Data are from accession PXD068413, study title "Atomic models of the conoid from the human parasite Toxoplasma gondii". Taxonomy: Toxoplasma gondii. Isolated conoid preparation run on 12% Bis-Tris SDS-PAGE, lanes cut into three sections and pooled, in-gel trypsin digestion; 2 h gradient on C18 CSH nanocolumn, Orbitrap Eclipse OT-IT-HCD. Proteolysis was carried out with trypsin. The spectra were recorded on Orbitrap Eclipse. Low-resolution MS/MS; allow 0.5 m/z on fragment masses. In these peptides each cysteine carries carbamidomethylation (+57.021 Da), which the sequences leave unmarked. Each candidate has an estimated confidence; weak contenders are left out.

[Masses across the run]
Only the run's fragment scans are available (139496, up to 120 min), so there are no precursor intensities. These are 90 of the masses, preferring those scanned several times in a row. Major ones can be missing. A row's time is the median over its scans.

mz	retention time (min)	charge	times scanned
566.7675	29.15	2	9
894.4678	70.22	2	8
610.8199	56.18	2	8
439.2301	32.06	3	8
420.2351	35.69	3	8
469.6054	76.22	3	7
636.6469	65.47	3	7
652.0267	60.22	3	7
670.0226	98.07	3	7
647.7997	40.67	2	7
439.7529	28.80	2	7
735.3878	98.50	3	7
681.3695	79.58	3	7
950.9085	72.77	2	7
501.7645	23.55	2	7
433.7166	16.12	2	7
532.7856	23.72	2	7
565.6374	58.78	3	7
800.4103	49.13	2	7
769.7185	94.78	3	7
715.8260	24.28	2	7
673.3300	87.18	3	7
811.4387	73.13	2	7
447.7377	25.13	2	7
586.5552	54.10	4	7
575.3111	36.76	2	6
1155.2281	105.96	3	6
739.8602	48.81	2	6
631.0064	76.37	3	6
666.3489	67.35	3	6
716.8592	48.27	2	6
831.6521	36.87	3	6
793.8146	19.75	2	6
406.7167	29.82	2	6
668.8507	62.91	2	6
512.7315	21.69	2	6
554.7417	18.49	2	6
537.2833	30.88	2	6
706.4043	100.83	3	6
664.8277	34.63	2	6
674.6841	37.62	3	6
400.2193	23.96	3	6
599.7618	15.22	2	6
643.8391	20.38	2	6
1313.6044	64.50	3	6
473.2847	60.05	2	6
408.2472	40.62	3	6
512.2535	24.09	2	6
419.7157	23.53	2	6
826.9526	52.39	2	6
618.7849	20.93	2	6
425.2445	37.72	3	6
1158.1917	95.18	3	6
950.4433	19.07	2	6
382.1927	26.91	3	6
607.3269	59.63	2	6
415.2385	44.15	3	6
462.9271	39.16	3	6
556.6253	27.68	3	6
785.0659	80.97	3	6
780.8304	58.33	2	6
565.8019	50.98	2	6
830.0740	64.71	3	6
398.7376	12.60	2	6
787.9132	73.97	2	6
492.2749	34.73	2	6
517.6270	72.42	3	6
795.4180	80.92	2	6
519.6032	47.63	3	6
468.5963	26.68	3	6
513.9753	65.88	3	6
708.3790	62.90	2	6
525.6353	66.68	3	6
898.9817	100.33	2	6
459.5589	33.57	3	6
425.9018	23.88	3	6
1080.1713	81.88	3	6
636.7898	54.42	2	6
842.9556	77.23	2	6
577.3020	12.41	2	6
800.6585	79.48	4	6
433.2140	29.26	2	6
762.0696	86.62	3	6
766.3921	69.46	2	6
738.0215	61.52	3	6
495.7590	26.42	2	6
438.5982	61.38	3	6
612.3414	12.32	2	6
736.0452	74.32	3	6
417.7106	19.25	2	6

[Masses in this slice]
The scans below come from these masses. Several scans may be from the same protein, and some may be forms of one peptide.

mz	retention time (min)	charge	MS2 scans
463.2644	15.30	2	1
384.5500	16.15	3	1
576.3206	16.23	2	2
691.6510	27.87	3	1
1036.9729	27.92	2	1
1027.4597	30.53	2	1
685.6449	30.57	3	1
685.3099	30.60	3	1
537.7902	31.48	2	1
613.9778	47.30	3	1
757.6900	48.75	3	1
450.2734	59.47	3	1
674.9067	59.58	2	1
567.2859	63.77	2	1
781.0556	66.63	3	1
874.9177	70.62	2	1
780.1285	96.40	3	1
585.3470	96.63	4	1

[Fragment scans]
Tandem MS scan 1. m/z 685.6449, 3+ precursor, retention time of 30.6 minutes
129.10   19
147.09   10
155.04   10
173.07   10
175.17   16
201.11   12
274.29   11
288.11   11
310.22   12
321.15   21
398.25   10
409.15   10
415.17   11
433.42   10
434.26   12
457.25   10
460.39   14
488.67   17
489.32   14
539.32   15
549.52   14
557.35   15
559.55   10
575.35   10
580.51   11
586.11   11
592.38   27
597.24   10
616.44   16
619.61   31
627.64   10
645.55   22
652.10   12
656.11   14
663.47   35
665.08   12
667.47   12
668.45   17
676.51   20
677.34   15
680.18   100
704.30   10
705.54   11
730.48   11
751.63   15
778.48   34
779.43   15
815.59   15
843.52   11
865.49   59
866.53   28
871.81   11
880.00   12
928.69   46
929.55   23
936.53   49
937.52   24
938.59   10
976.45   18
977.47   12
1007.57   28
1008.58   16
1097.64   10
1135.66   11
Annotated peaks:
mz,ion
147.09,y1+ +K
321.15,y3+ +SS
434.26,y4+ +L
592.38,y6+ +SA
663.47,y7+ +A
778.48,y8+ +D
865.49,y9+ +S
433.42,y9++
936.53,y10+ +A
1007.57,y11+ +A
1135.66,y13+ +GA
173.07,b2+ +AT
704.30,b7+
976.45,b10+ +SQG
274.29,a3+
575.35,b6+ or y6-NH3+
779.43,y8+ M+1
866.53,y9+ M+1
937.52,y10+ M+1
977.47,b10+ M+1
1008.58,y11+ M+1
Possible peptides:
1) ATEDSAESQGAAASDASALSSK at M+1 - 99%
From: Arginyl-tRNA synthetase (TGME49_270690, S8GIW4)

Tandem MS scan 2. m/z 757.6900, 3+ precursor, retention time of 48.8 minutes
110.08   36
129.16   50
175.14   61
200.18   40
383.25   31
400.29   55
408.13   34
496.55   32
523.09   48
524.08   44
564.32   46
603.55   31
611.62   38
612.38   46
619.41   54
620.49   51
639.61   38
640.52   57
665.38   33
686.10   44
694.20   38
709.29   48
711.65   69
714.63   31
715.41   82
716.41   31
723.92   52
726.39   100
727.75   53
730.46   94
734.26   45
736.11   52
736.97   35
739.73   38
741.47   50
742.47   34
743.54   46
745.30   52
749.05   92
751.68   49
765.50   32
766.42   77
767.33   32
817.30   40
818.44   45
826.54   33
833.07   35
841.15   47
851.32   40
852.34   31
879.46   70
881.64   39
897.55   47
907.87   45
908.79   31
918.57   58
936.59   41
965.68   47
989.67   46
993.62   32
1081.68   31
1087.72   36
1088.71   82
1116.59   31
Annotated peaks:
mz,ion
383.25,y3+ +HVK
612.38,y5+ +TQ
897.55,y8+ +GEV
619.41,b5+
766.42,b6+ +F
879.46,b7+ +L
936.59,b8+ +G
993.62,b9+ +G
129.16,a1+ or y1-H2O+
110.08,immonium H
767.33,b6+ M+1
Possible peptides:
1) RFEADFLGGSM[+15.9949]M[+15.9949]GEVTQHVK - 99%
From: Arginyl-tRNA synthetase (TGME49_270690, S8GIW4)

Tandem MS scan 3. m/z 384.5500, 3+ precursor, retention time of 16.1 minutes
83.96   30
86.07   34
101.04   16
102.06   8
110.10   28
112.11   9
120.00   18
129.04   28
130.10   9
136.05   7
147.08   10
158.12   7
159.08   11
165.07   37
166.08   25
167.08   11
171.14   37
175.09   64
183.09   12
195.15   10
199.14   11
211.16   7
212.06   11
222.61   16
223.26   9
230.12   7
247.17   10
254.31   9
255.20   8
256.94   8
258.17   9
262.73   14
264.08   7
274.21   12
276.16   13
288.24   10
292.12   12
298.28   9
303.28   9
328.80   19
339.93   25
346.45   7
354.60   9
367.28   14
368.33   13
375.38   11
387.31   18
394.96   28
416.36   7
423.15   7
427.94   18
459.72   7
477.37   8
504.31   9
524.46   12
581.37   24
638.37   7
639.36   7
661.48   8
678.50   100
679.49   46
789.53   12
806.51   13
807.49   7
Annotated peaks:
mz,ion
175.09,y1+ +R
274.21,y2+ +V
387.31,y3+ +I
524.46,y4+ +H
262.73,y4++
581.37,y5+ +G
678.50,y6+ +P
339.93,y6++
806.51,y7+ +Q
477.37,y8++ +M[+15.9949]
199.14,b2+ +VV
158.12,y1-NH3+
171.14,a2+
86.07,immonium L/I
110.10,immonium H
679.49,y6+ M+1
807.49,y7+ M+1
Possible peptides:
1) VVM[+15.9949]QPGHIVR - 99%
From: Arginyl-tRNA synthetase (TGME49_270690, S8GIW4)

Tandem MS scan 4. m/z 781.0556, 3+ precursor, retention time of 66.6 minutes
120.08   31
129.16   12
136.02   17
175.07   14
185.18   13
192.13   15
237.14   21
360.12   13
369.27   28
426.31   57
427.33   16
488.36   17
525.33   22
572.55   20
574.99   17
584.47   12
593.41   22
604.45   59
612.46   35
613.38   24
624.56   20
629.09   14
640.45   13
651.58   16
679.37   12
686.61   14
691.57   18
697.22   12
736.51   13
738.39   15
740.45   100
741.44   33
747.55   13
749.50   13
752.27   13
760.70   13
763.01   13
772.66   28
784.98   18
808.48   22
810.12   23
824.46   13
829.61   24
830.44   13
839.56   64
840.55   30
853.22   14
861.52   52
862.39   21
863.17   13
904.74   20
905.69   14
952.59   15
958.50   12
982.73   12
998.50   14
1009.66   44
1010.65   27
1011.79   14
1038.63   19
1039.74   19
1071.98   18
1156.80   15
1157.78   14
Annotated peaks:
mz,ion
175.07,y1+ +R
369.27,y3+ +PP
185.18,y3++
426.31,y4+ +G
525.33,y5+ +V
612.46,y6+ +S
740.45,y7+ +Q
839.56,y8+ +V
952.59,y9+ +L
1009.66,y10+ +G
1156.80,y11+ +F
982.73,y18++
593.41,b5+
1038.63,b9+
958.50,b17++
584.47,b10-H2O++
237.14,a2+
120.08,immonium F
427.33,y4+ M+1
741.44,y7+ M+1
840.55,y8+ M+1
1010.65,y10+ M+1
1157.78,y11+ M+1
Possible peptides:
1) YTLSKDDTNM[+15.9949]FGLVQSVGPPR - 99%
From: Arginyl-tRNA synthetase (TGME49_270690, S8GIW4)

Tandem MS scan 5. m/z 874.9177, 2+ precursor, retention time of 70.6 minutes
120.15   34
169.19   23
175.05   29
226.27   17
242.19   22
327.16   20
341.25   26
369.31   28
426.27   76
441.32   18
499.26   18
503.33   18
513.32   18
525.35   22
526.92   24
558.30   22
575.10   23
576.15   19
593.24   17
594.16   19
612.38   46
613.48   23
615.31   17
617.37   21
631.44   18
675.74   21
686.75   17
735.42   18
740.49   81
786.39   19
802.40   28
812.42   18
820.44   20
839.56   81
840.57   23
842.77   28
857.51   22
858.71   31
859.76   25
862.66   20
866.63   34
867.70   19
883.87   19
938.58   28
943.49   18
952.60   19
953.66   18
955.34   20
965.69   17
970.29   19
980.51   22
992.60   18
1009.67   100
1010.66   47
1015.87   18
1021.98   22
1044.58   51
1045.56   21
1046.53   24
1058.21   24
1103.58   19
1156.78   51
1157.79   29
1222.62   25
Compared with scan 4, this peptide measures about 592.32 Da lighter. Recurring here: that scan's y4+, y5+, y6+, y7+, y8+, y9+, y10+ and y11+.
Annotated peaks:
mz,ion
175.05,y1+ +R
369.31,y3+ +PP
426.27,y4+ +G
525.35,y5+ +V
612.38,y6+ +S
740.49,y7+ +Q
839.56,y8+ +V
952.60,y9+ +L
1009.67,y10+ +G
1156.78,y11+ +F
593.24,b5+
992.60,y10-NH3+ or b9-NH3+
120.15,immonium F
613.48,y6+ M+1
840.57,y8+ M+1
1010.66,y10+ M+1
1157.79,y11+ M+1
Possible peptides:
1) DDTNM[+15.9949]FGLVQSVGPPR - 99%
From: Arginyl-tRNA synthetase (TGME49_270690, S8GIW4)

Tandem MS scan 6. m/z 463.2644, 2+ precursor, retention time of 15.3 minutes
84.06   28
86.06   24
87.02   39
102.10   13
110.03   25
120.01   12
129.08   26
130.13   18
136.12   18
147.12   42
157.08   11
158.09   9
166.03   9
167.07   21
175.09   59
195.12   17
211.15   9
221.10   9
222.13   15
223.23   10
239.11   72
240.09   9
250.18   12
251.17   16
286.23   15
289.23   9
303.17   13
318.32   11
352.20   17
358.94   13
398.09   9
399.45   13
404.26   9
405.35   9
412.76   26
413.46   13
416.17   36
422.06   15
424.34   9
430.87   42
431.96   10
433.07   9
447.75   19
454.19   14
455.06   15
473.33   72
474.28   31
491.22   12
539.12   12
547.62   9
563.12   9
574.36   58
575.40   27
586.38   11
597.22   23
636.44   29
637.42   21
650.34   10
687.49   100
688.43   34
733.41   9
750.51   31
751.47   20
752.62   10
Annotated peaks:
mz,ion
175.09,y1+ +R
303.17,y2+ +Q
416.17,y3+ +L
574.36,y5+ +SA
687.49,y6+ +L
412.76,y7++ +H
239.11,b2+ +TH
352.20,b3+ +L
157.08,y1-H2O+
221.10,b2-H2O+
733.41,b7-H2O+
211.15,a2+
454.19,parent-H2O++
86.06,immonium L/I
110.03,immonium H
575.40,y5+ M+1
688.43,y6+ M+1
Possible peptides:
1) THLSALQR - 95%
From: Arginyl-tRNA synthetase (TGME49_270690, S8GIW4)

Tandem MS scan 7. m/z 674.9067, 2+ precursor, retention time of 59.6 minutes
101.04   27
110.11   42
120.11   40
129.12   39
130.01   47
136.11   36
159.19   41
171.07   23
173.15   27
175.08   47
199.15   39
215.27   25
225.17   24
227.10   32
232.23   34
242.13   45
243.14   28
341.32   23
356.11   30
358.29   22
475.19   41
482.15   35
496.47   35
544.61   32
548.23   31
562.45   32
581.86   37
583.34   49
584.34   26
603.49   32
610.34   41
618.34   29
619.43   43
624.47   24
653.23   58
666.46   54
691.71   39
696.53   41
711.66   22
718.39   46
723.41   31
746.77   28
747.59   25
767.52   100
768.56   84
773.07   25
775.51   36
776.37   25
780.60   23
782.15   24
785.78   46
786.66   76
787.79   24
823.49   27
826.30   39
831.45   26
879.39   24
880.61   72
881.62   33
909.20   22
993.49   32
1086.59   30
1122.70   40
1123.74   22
Annotated peaks:
mz,ion
175.08,y1+ +R
232.23,y2+ +G
482.15,y4+ +HL
583.34,y5+ +T
696.53,y6+ +L
767.52,y7+ +A
880.61,y8+ +L
1122.70,y10+ +NQ
618.34,y11++ +L
227.10,b2+ +LL
341.32,b3+ +N
653.23,b6+ +QLA
215.27,y2-NH3+
199.15,a2+
110.11,immonium H
881.62,y8+ M+1
1123.74,y10+ M+1
Possible peptides:
1) LLNQLALTHLGR - 99%
From: Arginyl-tRNA synthetase (TGME49_270690, S8GIW4)

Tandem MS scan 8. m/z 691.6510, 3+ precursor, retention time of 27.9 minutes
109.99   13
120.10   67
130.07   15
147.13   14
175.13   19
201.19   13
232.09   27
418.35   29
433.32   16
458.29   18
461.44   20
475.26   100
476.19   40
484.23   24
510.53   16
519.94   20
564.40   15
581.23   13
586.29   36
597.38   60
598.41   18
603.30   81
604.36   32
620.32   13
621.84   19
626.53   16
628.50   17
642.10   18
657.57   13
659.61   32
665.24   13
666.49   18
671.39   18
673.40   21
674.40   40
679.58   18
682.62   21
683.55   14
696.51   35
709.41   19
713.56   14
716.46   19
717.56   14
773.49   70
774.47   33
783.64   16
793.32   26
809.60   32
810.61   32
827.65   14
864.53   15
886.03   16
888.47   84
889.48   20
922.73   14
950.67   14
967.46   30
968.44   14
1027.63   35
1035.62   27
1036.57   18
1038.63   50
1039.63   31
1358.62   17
Annotated peaks:
mz,ion
232.09,y2+ +GR
418.35,y4+ +GE
475.26,y5+ +G
603.30,y6+ +Q
716.46,y7+ +L
773.49,y8+ +G
888.47,y9+ +D
1035.62,y10+ +F
581.23,b6+
709.41,b8+ +GA
967.46,b12+
484.23,b12++
1038.63,b13+ +A
519.94,b13++
679.58,b16++ +FDG
458.29,y5-NH3+
620.32,b7-H2O+
642.10,b15-H2O++
147.13,a2+
175.13,y1+ or b2+
109.99,immonium H
120.10,immonium F
476.19,y5+ M+1
604.36,y6+ M+1
774.47,y8+ M+1
889.48,y9+ M+1
968.44,b12+ M+1
1036.57,y10+ M+1
1039.63,b13+ M+1
Possible peptides:
1) SSPTHAGASGGGAFDGLQGGEGR - 99%
From: Arginyl-tRNA synthetase (TGME49_270690, S8GIW4)

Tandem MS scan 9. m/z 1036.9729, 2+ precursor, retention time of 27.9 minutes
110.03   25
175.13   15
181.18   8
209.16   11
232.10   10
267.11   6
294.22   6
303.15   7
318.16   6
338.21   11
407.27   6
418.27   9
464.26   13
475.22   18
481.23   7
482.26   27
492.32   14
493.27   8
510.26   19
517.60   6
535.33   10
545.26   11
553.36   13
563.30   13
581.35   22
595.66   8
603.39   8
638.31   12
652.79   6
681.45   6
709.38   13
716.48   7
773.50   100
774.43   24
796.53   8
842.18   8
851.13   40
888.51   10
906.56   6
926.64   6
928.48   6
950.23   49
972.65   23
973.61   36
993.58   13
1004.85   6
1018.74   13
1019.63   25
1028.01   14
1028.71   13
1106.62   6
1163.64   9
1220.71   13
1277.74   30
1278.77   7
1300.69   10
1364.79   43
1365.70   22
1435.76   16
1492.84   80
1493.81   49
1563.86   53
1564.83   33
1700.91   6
Same neutral mass as scan 8, in a different charge state and at about the same time. Shared peaks include scan 8's b8+, y2+, y4+, y5+, y6+, y7+, y8+ and y9+.
Annotated peaks:
mz,ion
232.10,y2+ +GR
418.27,y4+ +GE
475.22,y5+ +G
603.39,y6+ +Q
716.48,y7+ +L
773.50,y8+ +G
888.51,y9+ +D
1106.62,y11+ +AF
1163.64,y12+ +G
1220.71,y13+ +G
1277.74,y14+ +G
1364.79,y15+ +S
1435.76,y16+ +A
1492.84,y17+ +G
1563.86,y18+ +A
1700.91,y19+ +H
851.13,y19++
993.58,y22++ +SPT
510.26,b5+
581.35,b6+ +A
638.31,b7+ +G
709.38,b8+ +A
796.53,b9+ +S
1300.69,b15+
842.18,y19-H2O++
492.32,b5-H2O+
563.30,b6-H2O+
482.26,a5+
553.36,a6+
681.45,a8+
175.13,b2+ or y1+
950.23,y21++ or b22++
1028.01,parent-H2O++
110.03,immonium H
774.43,y8+ M+1
1278.77,y14+ M+1
1365.70,y15+ M+1
1493.81,y17+ M+1
1564.83,y18+ M+1
Possible peptides:
1) SSPTHAGASGGGAFDGLQGGEGR - 99%
From: Arginyl-tRNA synthetase (TGME49_270690, S8GIW4)

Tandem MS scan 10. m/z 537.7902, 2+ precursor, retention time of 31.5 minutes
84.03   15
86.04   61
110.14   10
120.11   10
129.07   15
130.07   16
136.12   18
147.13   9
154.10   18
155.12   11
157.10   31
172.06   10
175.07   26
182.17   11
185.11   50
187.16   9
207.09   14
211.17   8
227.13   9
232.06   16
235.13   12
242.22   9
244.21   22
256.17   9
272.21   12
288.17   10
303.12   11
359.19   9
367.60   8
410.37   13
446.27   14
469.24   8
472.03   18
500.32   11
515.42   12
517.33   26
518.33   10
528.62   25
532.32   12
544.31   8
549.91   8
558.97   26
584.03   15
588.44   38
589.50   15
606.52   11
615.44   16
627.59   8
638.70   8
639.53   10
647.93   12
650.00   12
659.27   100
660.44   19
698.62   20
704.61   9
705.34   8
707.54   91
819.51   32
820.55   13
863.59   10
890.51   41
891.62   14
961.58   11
Annotated peaks:
mz,ion
175.07,y1+ +R
288.17,y2+ +L
359.19,y3+ +A
446.27,y4+ +S
517.33,y5+ +A
588.44,y6+ +A
659.27,y7+ +A
819.51,y8+ +C
410.37,y8++
890.51,y9+ +A
961.58,y10+ +A
185.11,b2+ +LA
256.17,b3+ +A
500.32,y5-NH3+
469.24,b5-H2O+
157.10,a2+
518.33,y5+ M+1
589.50,y6+ M+1
660.44,y7+ M+1
820.55,y8+ M+1
891.62,y9+ M+1
Possible peptides:
1) LAACAAASALR - 99%
From: Arginyl-tRNA synthetase (TGME49_270690, S8GIW4)

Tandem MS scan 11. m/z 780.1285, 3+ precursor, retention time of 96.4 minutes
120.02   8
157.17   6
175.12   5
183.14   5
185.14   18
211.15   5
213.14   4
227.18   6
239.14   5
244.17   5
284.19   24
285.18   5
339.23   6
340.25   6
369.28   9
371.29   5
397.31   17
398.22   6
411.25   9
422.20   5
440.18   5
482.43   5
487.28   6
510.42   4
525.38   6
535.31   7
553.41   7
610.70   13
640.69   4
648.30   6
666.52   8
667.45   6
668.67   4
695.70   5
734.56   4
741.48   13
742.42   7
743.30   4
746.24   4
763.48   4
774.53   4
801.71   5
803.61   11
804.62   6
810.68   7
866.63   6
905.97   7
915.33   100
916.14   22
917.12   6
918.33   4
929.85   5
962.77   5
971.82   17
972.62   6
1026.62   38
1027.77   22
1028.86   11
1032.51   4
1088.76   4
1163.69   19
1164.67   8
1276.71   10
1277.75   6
Annotated peaks:
mz,ion
175.12,y1+ +R
741.48,y7+
371.29,y7++
1026.62,y10+ +PST
1163.69,y11+ +H
1276.71,y12+ +I
866.63,y16++
915.33,y17++ +P
610.70,y17+++
185.14,b2+ +LA
284.19,b3+ +V
397.31,b4+ +L
510.42,b5+ +L
369.28,a4+
482.43,a5+
971.82,y18++ or b19-H2O++
120.02,immonium F
398.22,b4+ M+1
742.42,y7+ M+1
1027.77,y10+ M+1
1164.67,y11+ M+1
1277.75,y12+ M+1
Possible peptides:
1) LAVLLPLQTIIHPSTPPPAGFR - 99%
From: Arginyl-tRNA synthetase (TGME49_270690, S8GIW4)

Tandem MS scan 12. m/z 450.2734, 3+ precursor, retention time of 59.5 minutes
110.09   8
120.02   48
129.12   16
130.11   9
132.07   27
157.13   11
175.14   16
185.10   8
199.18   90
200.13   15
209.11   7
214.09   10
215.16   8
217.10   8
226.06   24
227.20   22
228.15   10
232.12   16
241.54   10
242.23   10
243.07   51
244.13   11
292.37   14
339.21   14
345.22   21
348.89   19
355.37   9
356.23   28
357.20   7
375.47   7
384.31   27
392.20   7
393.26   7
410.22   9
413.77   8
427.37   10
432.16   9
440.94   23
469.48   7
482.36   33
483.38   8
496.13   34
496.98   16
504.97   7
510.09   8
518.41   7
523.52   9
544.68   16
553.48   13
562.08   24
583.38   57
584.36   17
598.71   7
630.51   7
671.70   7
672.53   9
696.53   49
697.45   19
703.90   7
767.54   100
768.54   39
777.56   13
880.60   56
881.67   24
The same neutral mass as scan 7, in a different charge state and at about the same time. Shared peaks include scan 7's y1+, y2+, y4+, y5+, y6+, y7+ and y8+.
Annotated peaks:
mz,ion
175.14,y1+ +R
232.12,y2+ +G
345.22,y3+ +L
482.36,y4+ +H
583.38,y5+ +T
292.37,y5++
696.53,y6+ +L
348.89,y6++
767.54,y7+ +A
880.60,y8+ +L
440.94,y8++
504.97,y9++ +Q
562.08,y10++ +N
469.48,b4+
157.13,y1-H2O+
199.18,a2+
110.09,immonium H
483.38,y4+ M+1
584.36,y5+ M+1
697.45,y6+ M+1
768.54,y7+ M+1
881.67,y8+ M+1
Possible peptides:
1) LLNQLALTHLGR - 99%
From: Arginyl-tRNA synthetase (TGME49_270690, S8GIW4)

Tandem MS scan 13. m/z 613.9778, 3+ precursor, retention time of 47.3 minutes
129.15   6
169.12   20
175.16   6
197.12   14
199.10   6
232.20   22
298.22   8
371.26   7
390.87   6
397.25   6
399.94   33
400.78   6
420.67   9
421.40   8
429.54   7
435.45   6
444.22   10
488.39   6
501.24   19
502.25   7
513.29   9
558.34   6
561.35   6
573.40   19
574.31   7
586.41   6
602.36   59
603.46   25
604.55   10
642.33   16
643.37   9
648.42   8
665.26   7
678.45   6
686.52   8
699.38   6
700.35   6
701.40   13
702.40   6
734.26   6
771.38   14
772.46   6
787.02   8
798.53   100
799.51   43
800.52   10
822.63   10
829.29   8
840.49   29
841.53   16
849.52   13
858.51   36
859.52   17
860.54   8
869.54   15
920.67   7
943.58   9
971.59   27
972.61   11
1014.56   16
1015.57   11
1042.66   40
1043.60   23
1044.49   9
Annotated peaks:
mz,ion
175.16,y1+ +R
232.20,y2+ +G
444.22,y4+ +PD
501.24,y5+ +G
602.36,y6+ +T
701.40,y7+ +V
798.53,y8+ +P
399.94,y8++
869.54,y9+ +A
435.45,y9++
642.33,b5+
771.38,b6+ +E
858.51,b7+ +S
971.59,b8+ +L
1042.66,b9+ +A
390.87,y8-H2O++
840.49,b7-H2O+
561.35,b10-H2O++
129.15,a1+
502.25,y5+ M+1
603.46,y6+ M+1
643.37,b5+ M+1
702.40,y7+ M+1
772.46,b6+ M+1
799.51,y8+ M+1
841.53,b7-H2O+ M+1
859.52,b7+ M+1
972.61,b8+ M+1
1043.60,b9+ M+1
Possible peptides:
1) RQDLEESLAPVTGPDGR - 99%
From: Arginyl-tRNA synthetase (TGME49_270690, S8GIW4)

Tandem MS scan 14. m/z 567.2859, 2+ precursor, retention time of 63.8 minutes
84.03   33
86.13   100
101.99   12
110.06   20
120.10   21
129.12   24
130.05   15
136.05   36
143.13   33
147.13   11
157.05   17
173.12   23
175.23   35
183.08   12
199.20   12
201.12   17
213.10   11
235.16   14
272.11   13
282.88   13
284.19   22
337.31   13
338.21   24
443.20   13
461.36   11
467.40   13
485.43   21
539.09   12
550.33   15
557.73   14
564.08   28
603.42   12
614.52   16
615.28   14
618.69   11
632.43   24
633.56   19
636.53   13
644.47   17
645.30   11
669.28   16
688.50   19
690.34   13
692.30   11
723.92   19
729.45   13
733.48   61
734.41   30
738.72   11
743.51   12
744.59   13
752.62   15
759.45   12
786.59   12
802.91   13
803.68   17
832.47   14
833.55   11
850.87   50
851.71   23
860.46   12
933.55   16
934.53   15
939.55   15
Annotated peaks:
mz,ion
175.23,y1+ +R
485.43,y3+ +YF
632.43,y4+ +F
733.48,y5+ +T
832.47,y6+ +V
933.55,y7+ +T
201.12,b2+ +EA
183.08,b2-H2O+
284.19,b3-H2O+
173.12,a2+
467.40,y7++ or y3-H2O+
120.10,immonium F
136.05,immonium Y
734.41,y5+ M+1
Possible peptides:
1) EATVTFYFR - 99%
From: Arginyl-tRNA synthetase (TGME49_270690, S8GIW4)

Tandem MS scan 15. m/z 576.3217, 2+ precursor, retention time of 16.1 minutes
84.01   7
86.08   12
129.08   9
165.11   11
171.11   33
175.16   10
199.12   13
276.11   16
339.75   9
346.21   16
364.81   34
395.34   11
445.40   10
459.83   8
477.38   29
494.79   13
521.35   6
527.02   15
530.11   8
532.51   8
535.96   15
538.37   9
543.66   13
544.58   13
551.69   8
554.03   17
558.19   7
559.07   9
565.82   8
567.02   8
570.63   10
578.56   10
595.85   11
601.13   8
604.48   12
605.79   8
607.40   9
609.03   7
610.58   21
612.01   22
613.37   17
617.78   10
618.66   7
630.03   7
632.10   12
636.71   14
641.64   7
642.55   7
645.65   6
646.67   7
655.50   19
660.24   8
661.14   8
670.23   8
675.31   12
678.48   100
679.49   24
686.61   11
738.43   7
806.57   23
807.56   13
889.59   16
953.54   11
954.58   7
Same neutral mass as scan 3, in a different charge state and at about the same time. Shared peaks include that scan's b2+, y1+, y6+, y6++, y7+ and y8++.
Annotated peaks:
mz,ion
175.16,y1+ +R
678.48,y6+
339.75,y6++
806.57,y7+ +Q
953.54,y8+ +M[+15.9949]
477.38,y8++
527.02,y9++ +V
199.12,b2+ +VV
346.21,b3+ +M[+15.9949]
171.11,a2+
86.08,immonium L/I
679.49,y6+ M+1
807.56,y7+ M+1
954.58,y8+ M+1
Possible peptides:
1) VVM[+15.9949]QPGHIVR - 98%
From: Arginyl-tRNA synthetase (TGME49_270690, S8GIW4)

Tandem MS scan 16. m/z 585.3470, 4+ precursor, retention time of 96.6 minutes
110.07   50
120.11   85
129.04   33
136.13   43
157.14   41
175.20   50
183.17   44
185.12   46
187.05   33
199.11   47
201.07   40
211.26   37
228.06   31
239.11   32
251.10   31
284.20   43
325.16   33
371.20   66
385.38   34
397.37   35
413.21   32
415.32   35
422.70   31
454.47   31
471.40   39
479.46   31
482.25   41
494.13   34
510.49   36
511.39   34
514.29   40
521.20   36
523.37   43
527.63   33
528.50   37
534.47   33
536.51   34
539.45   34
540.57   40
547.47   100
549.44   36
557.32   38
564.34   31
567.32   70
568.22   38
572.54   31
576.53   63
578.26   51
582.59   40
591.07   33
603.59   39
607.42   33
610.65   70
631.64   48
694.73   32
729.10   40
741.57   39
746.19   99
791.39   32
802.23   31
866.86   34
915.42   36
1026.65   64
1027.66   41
Same neutral mass as scan 11, in a different charge state and at about the same time. The peaks in common include that scan's b3+, b4+, b5+, y1+, y7+, y10+, y16++ and y17++.
Annotated peaks:
mz,ion
175.20,y1+ +R
547.47,y5+
741.57,y7+ +PP
1026.65,y10+ +PST
582.59,y11++ +H
746.19,y14++ +TII
866.86,y16++ +LQ
915.42,y17++ +P
185.12,b2+ +LA
284.20,b3+ +V
397.37,b4+ +L
510.49,b5+ +L
607.42,b6+ +P
157.14,a2+ or y1-H2O+
110.07,immonium H
120.11,immonium F
1027.66,y10+ M+1
Possible peptides:
1) LAVLLPLQTIIHPSTPPPAGFR - 99%
From: Arginyl-tRNA synthetase (TGME49_270690, S8GIW4)

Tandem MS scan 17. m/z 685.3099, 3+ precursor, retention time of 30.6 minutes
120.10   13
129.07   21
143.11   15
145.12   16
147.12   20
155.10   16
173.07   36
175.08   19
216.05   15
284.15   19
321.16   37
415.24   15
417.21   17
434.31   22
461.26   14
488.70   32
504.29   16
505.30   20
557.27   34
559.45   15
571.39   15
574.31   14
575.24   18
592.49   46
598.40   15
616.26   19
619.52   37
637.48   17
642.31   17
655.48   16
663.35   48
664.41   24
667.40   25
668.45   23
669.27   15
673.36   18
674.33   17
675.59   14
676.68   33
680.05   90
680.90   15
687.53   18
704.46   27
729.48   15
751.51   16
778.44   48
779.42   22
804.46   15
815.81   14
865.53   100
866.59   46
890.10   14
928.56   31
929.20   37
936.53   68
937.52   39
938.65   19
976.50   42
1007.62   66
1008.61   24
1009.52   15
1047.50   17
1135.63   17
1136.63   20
Annotated peaks:
mz,ion
147.12,y1+ +K
321.16,y3+ +SS
434.31,y4+ +L
505.30,y5+ +A
592.49,y6+ +S
663.35,y7+ +A
778.44,y8+ +D
865.53,y9+ +S
936.53,y10+ +A
1007.62,y11+ +A
1135.63,y13+ +GA
173.07,b2+ +AT
417.21,b4+ +ED
575.24,b6+ +SA
704.46,b7+ +E
976.50,b10+ +SQG
1047.50,b11+ +A
129.07,y1-H2O+
574.31,y6-H2O+
155.10,b2-H2O+
284.15,b3-H2O+
557.27,b6-H2O+
687.53,b15-H2O++
145.12,a2+
504.29,b5+ or y11++
664.41,y7+ M+1
779.42,y8+ M+1
866.59,y9+ M+1
937.52,y10+ M+1
1008.61,y11+ M+1
Possible peptides:
1) ATEDSAESQGAAASDASALSSK - 99%
From: Arginyl-tRNA synthetase (TGME49_270690, S8GIW4)

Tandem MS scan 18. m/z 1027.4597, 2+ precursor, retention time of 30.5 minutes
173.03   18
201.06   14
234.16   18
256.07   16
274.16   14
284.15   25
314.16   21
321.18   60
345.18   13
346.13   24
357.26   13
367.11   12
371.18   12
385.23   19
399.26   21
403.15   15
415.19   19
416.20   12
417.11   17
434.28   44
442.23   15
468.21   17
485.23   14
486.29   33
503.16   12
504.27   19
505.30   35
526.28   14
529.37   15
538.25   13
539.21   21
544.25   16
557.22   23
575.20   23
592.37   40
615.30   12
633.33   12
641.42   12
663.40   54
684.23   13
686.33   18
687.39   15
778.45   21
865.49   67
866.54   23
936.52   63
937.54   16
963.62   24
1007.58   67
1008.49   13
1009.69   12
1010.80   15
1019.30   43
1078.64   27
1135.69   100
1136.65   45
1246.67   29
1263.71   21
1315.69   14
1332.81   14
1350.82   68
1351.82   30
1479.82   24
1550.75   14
Same neutral mass as scan 17, in a different charge state and at about the same time. Shared peaks include that scan's y5+, y6+, y7+, y8+, y9+, y10+, y11+ and y13+.
Annotated peaks:
mz,ion
234.16,y2+ +SK
321.18,y3+ +S
434.28,y4+ +L
505.30,y5+ +A
592.37,y6+ +S
663.40,y7+ +A
778.45,y8+ +D
865.49,y9+ +S
936.52,y10+ +A
1007.58,y11+ +A
1078.64,y12+ +A
1135.69,y13+ +G
1263.71,y14+ +Q
1350.82,y15+ +S
1479.82,y16+ +E
1550.75,y17+ +A
173.03,b2+ +AT
417.11,b4+ +ED
504.27,b5+ +S
575.20,b6+ +A
1246.67,y14-NH3+
284.15,b3-H2O+
399.26,b4-H2O+
486.29,b5-H2O+
557.22,b6-H2O+
686.33,b7-H2O+
274.16,a3+
866.54,y9+ M+1
937.54,y10+ M+1
1008.49,y11+ M+1
1136.65,y13+ M+1
1351.82,y15+ M+1
Possible peptides:
1) ATEDSAESQGAAASDASALSSK - 99%
From: Arginyl-tRNA synthetase (TGME49_270690, S8GIW4)

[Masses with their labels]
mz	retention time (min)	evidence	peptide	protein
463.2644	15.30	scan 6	THLSALQR	Arginyl-tRNA synthetase (S8GIW4)
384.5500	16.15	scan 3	VVM[+15.9949]QPGHIVR	Arginyl-tRNA synthetase (S8GIW4)
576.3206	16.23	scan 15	VVM[+15.9949]QPGHIVR	Arginyl-tRNA synthetase (S8GIW4)
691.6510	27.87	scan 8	SSPTHAGASGGGAFDGLQGGEGR	Arginyl-tRNA synthetase (S8GIW4)
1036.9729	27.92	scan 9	SSPTHAGASGGGAFDGLQGGEGR	Arginyl-tRNA synthetase (S8GIW4)
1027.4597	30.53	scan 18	ATEDSAESQGAAASDASALSSK	Arginyl-tRNA synthetase (S8GIW4)
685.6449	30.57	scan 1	ATEDSAESQGAAASDASALSSK at M+1	Arginyl-tRNA synthetase (S8GIW4)
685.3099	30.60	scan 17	ATEDSAESQGAAASDASALSSK	Arginyl-tRNA synthetase (S8GIW4)
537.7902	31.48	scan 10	LAACAAASALR	Arginyl-tRNA synthetase (S8GIW4)
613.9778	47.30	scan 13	RQDLEESLAPVTGPDGR	Arginyl-tRNA synthetase (S8GIW4)
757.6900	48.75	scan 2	RFEADFLGGSM[+15.9949]M[+15.9949]GEVTQHVK	Arginyl-tRNA synthetase (S8GIW4)
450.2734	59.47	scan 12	LLNQLALTHLGR	Arginyl-tRNA synthetase (S8GIW4)
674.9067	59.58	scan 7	LLNQLALTHLGR	Arginyl-tRNA synthetase (S8GIW4)
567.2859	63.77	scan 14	EATVTFYFR	Arginyl-tRNA synthetase (S8GIW4)
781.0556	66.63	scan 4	YTLSKDDTNM[+15.9949]FGLVQSVGPPR	Arginyl-tRNA synthetase (S8GIW4)
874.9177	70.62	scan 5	DDTNM[+15.9949]FGLVQSVGPPR	Arginyl-tRNA synthetase (S8GIW4)
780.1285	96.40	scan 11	LAVLLPLQTIIHPSTPPPAGFR	Arginyl-tRNA synthetase (S8GIW4)
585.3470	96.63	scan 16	LAVLLPLQTIIHPSTPPPAGFR	Arginyl-tRNA synthetase (S8GIW4)

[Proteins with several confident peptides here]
- Scans 1, 2, 3, 4, 5, 6, 7, 8, 9, 10, 11, 12, 13, 14, 15, 16, 17 and 18: 12 peptides of Arginyl-tRNA synthetase (TGME49_270690, S8GIW4). These scans cover residues 521-599, 618-639, 675-697, 753-760, 770-781, 839-849 and 929-948 of its 1174 residues.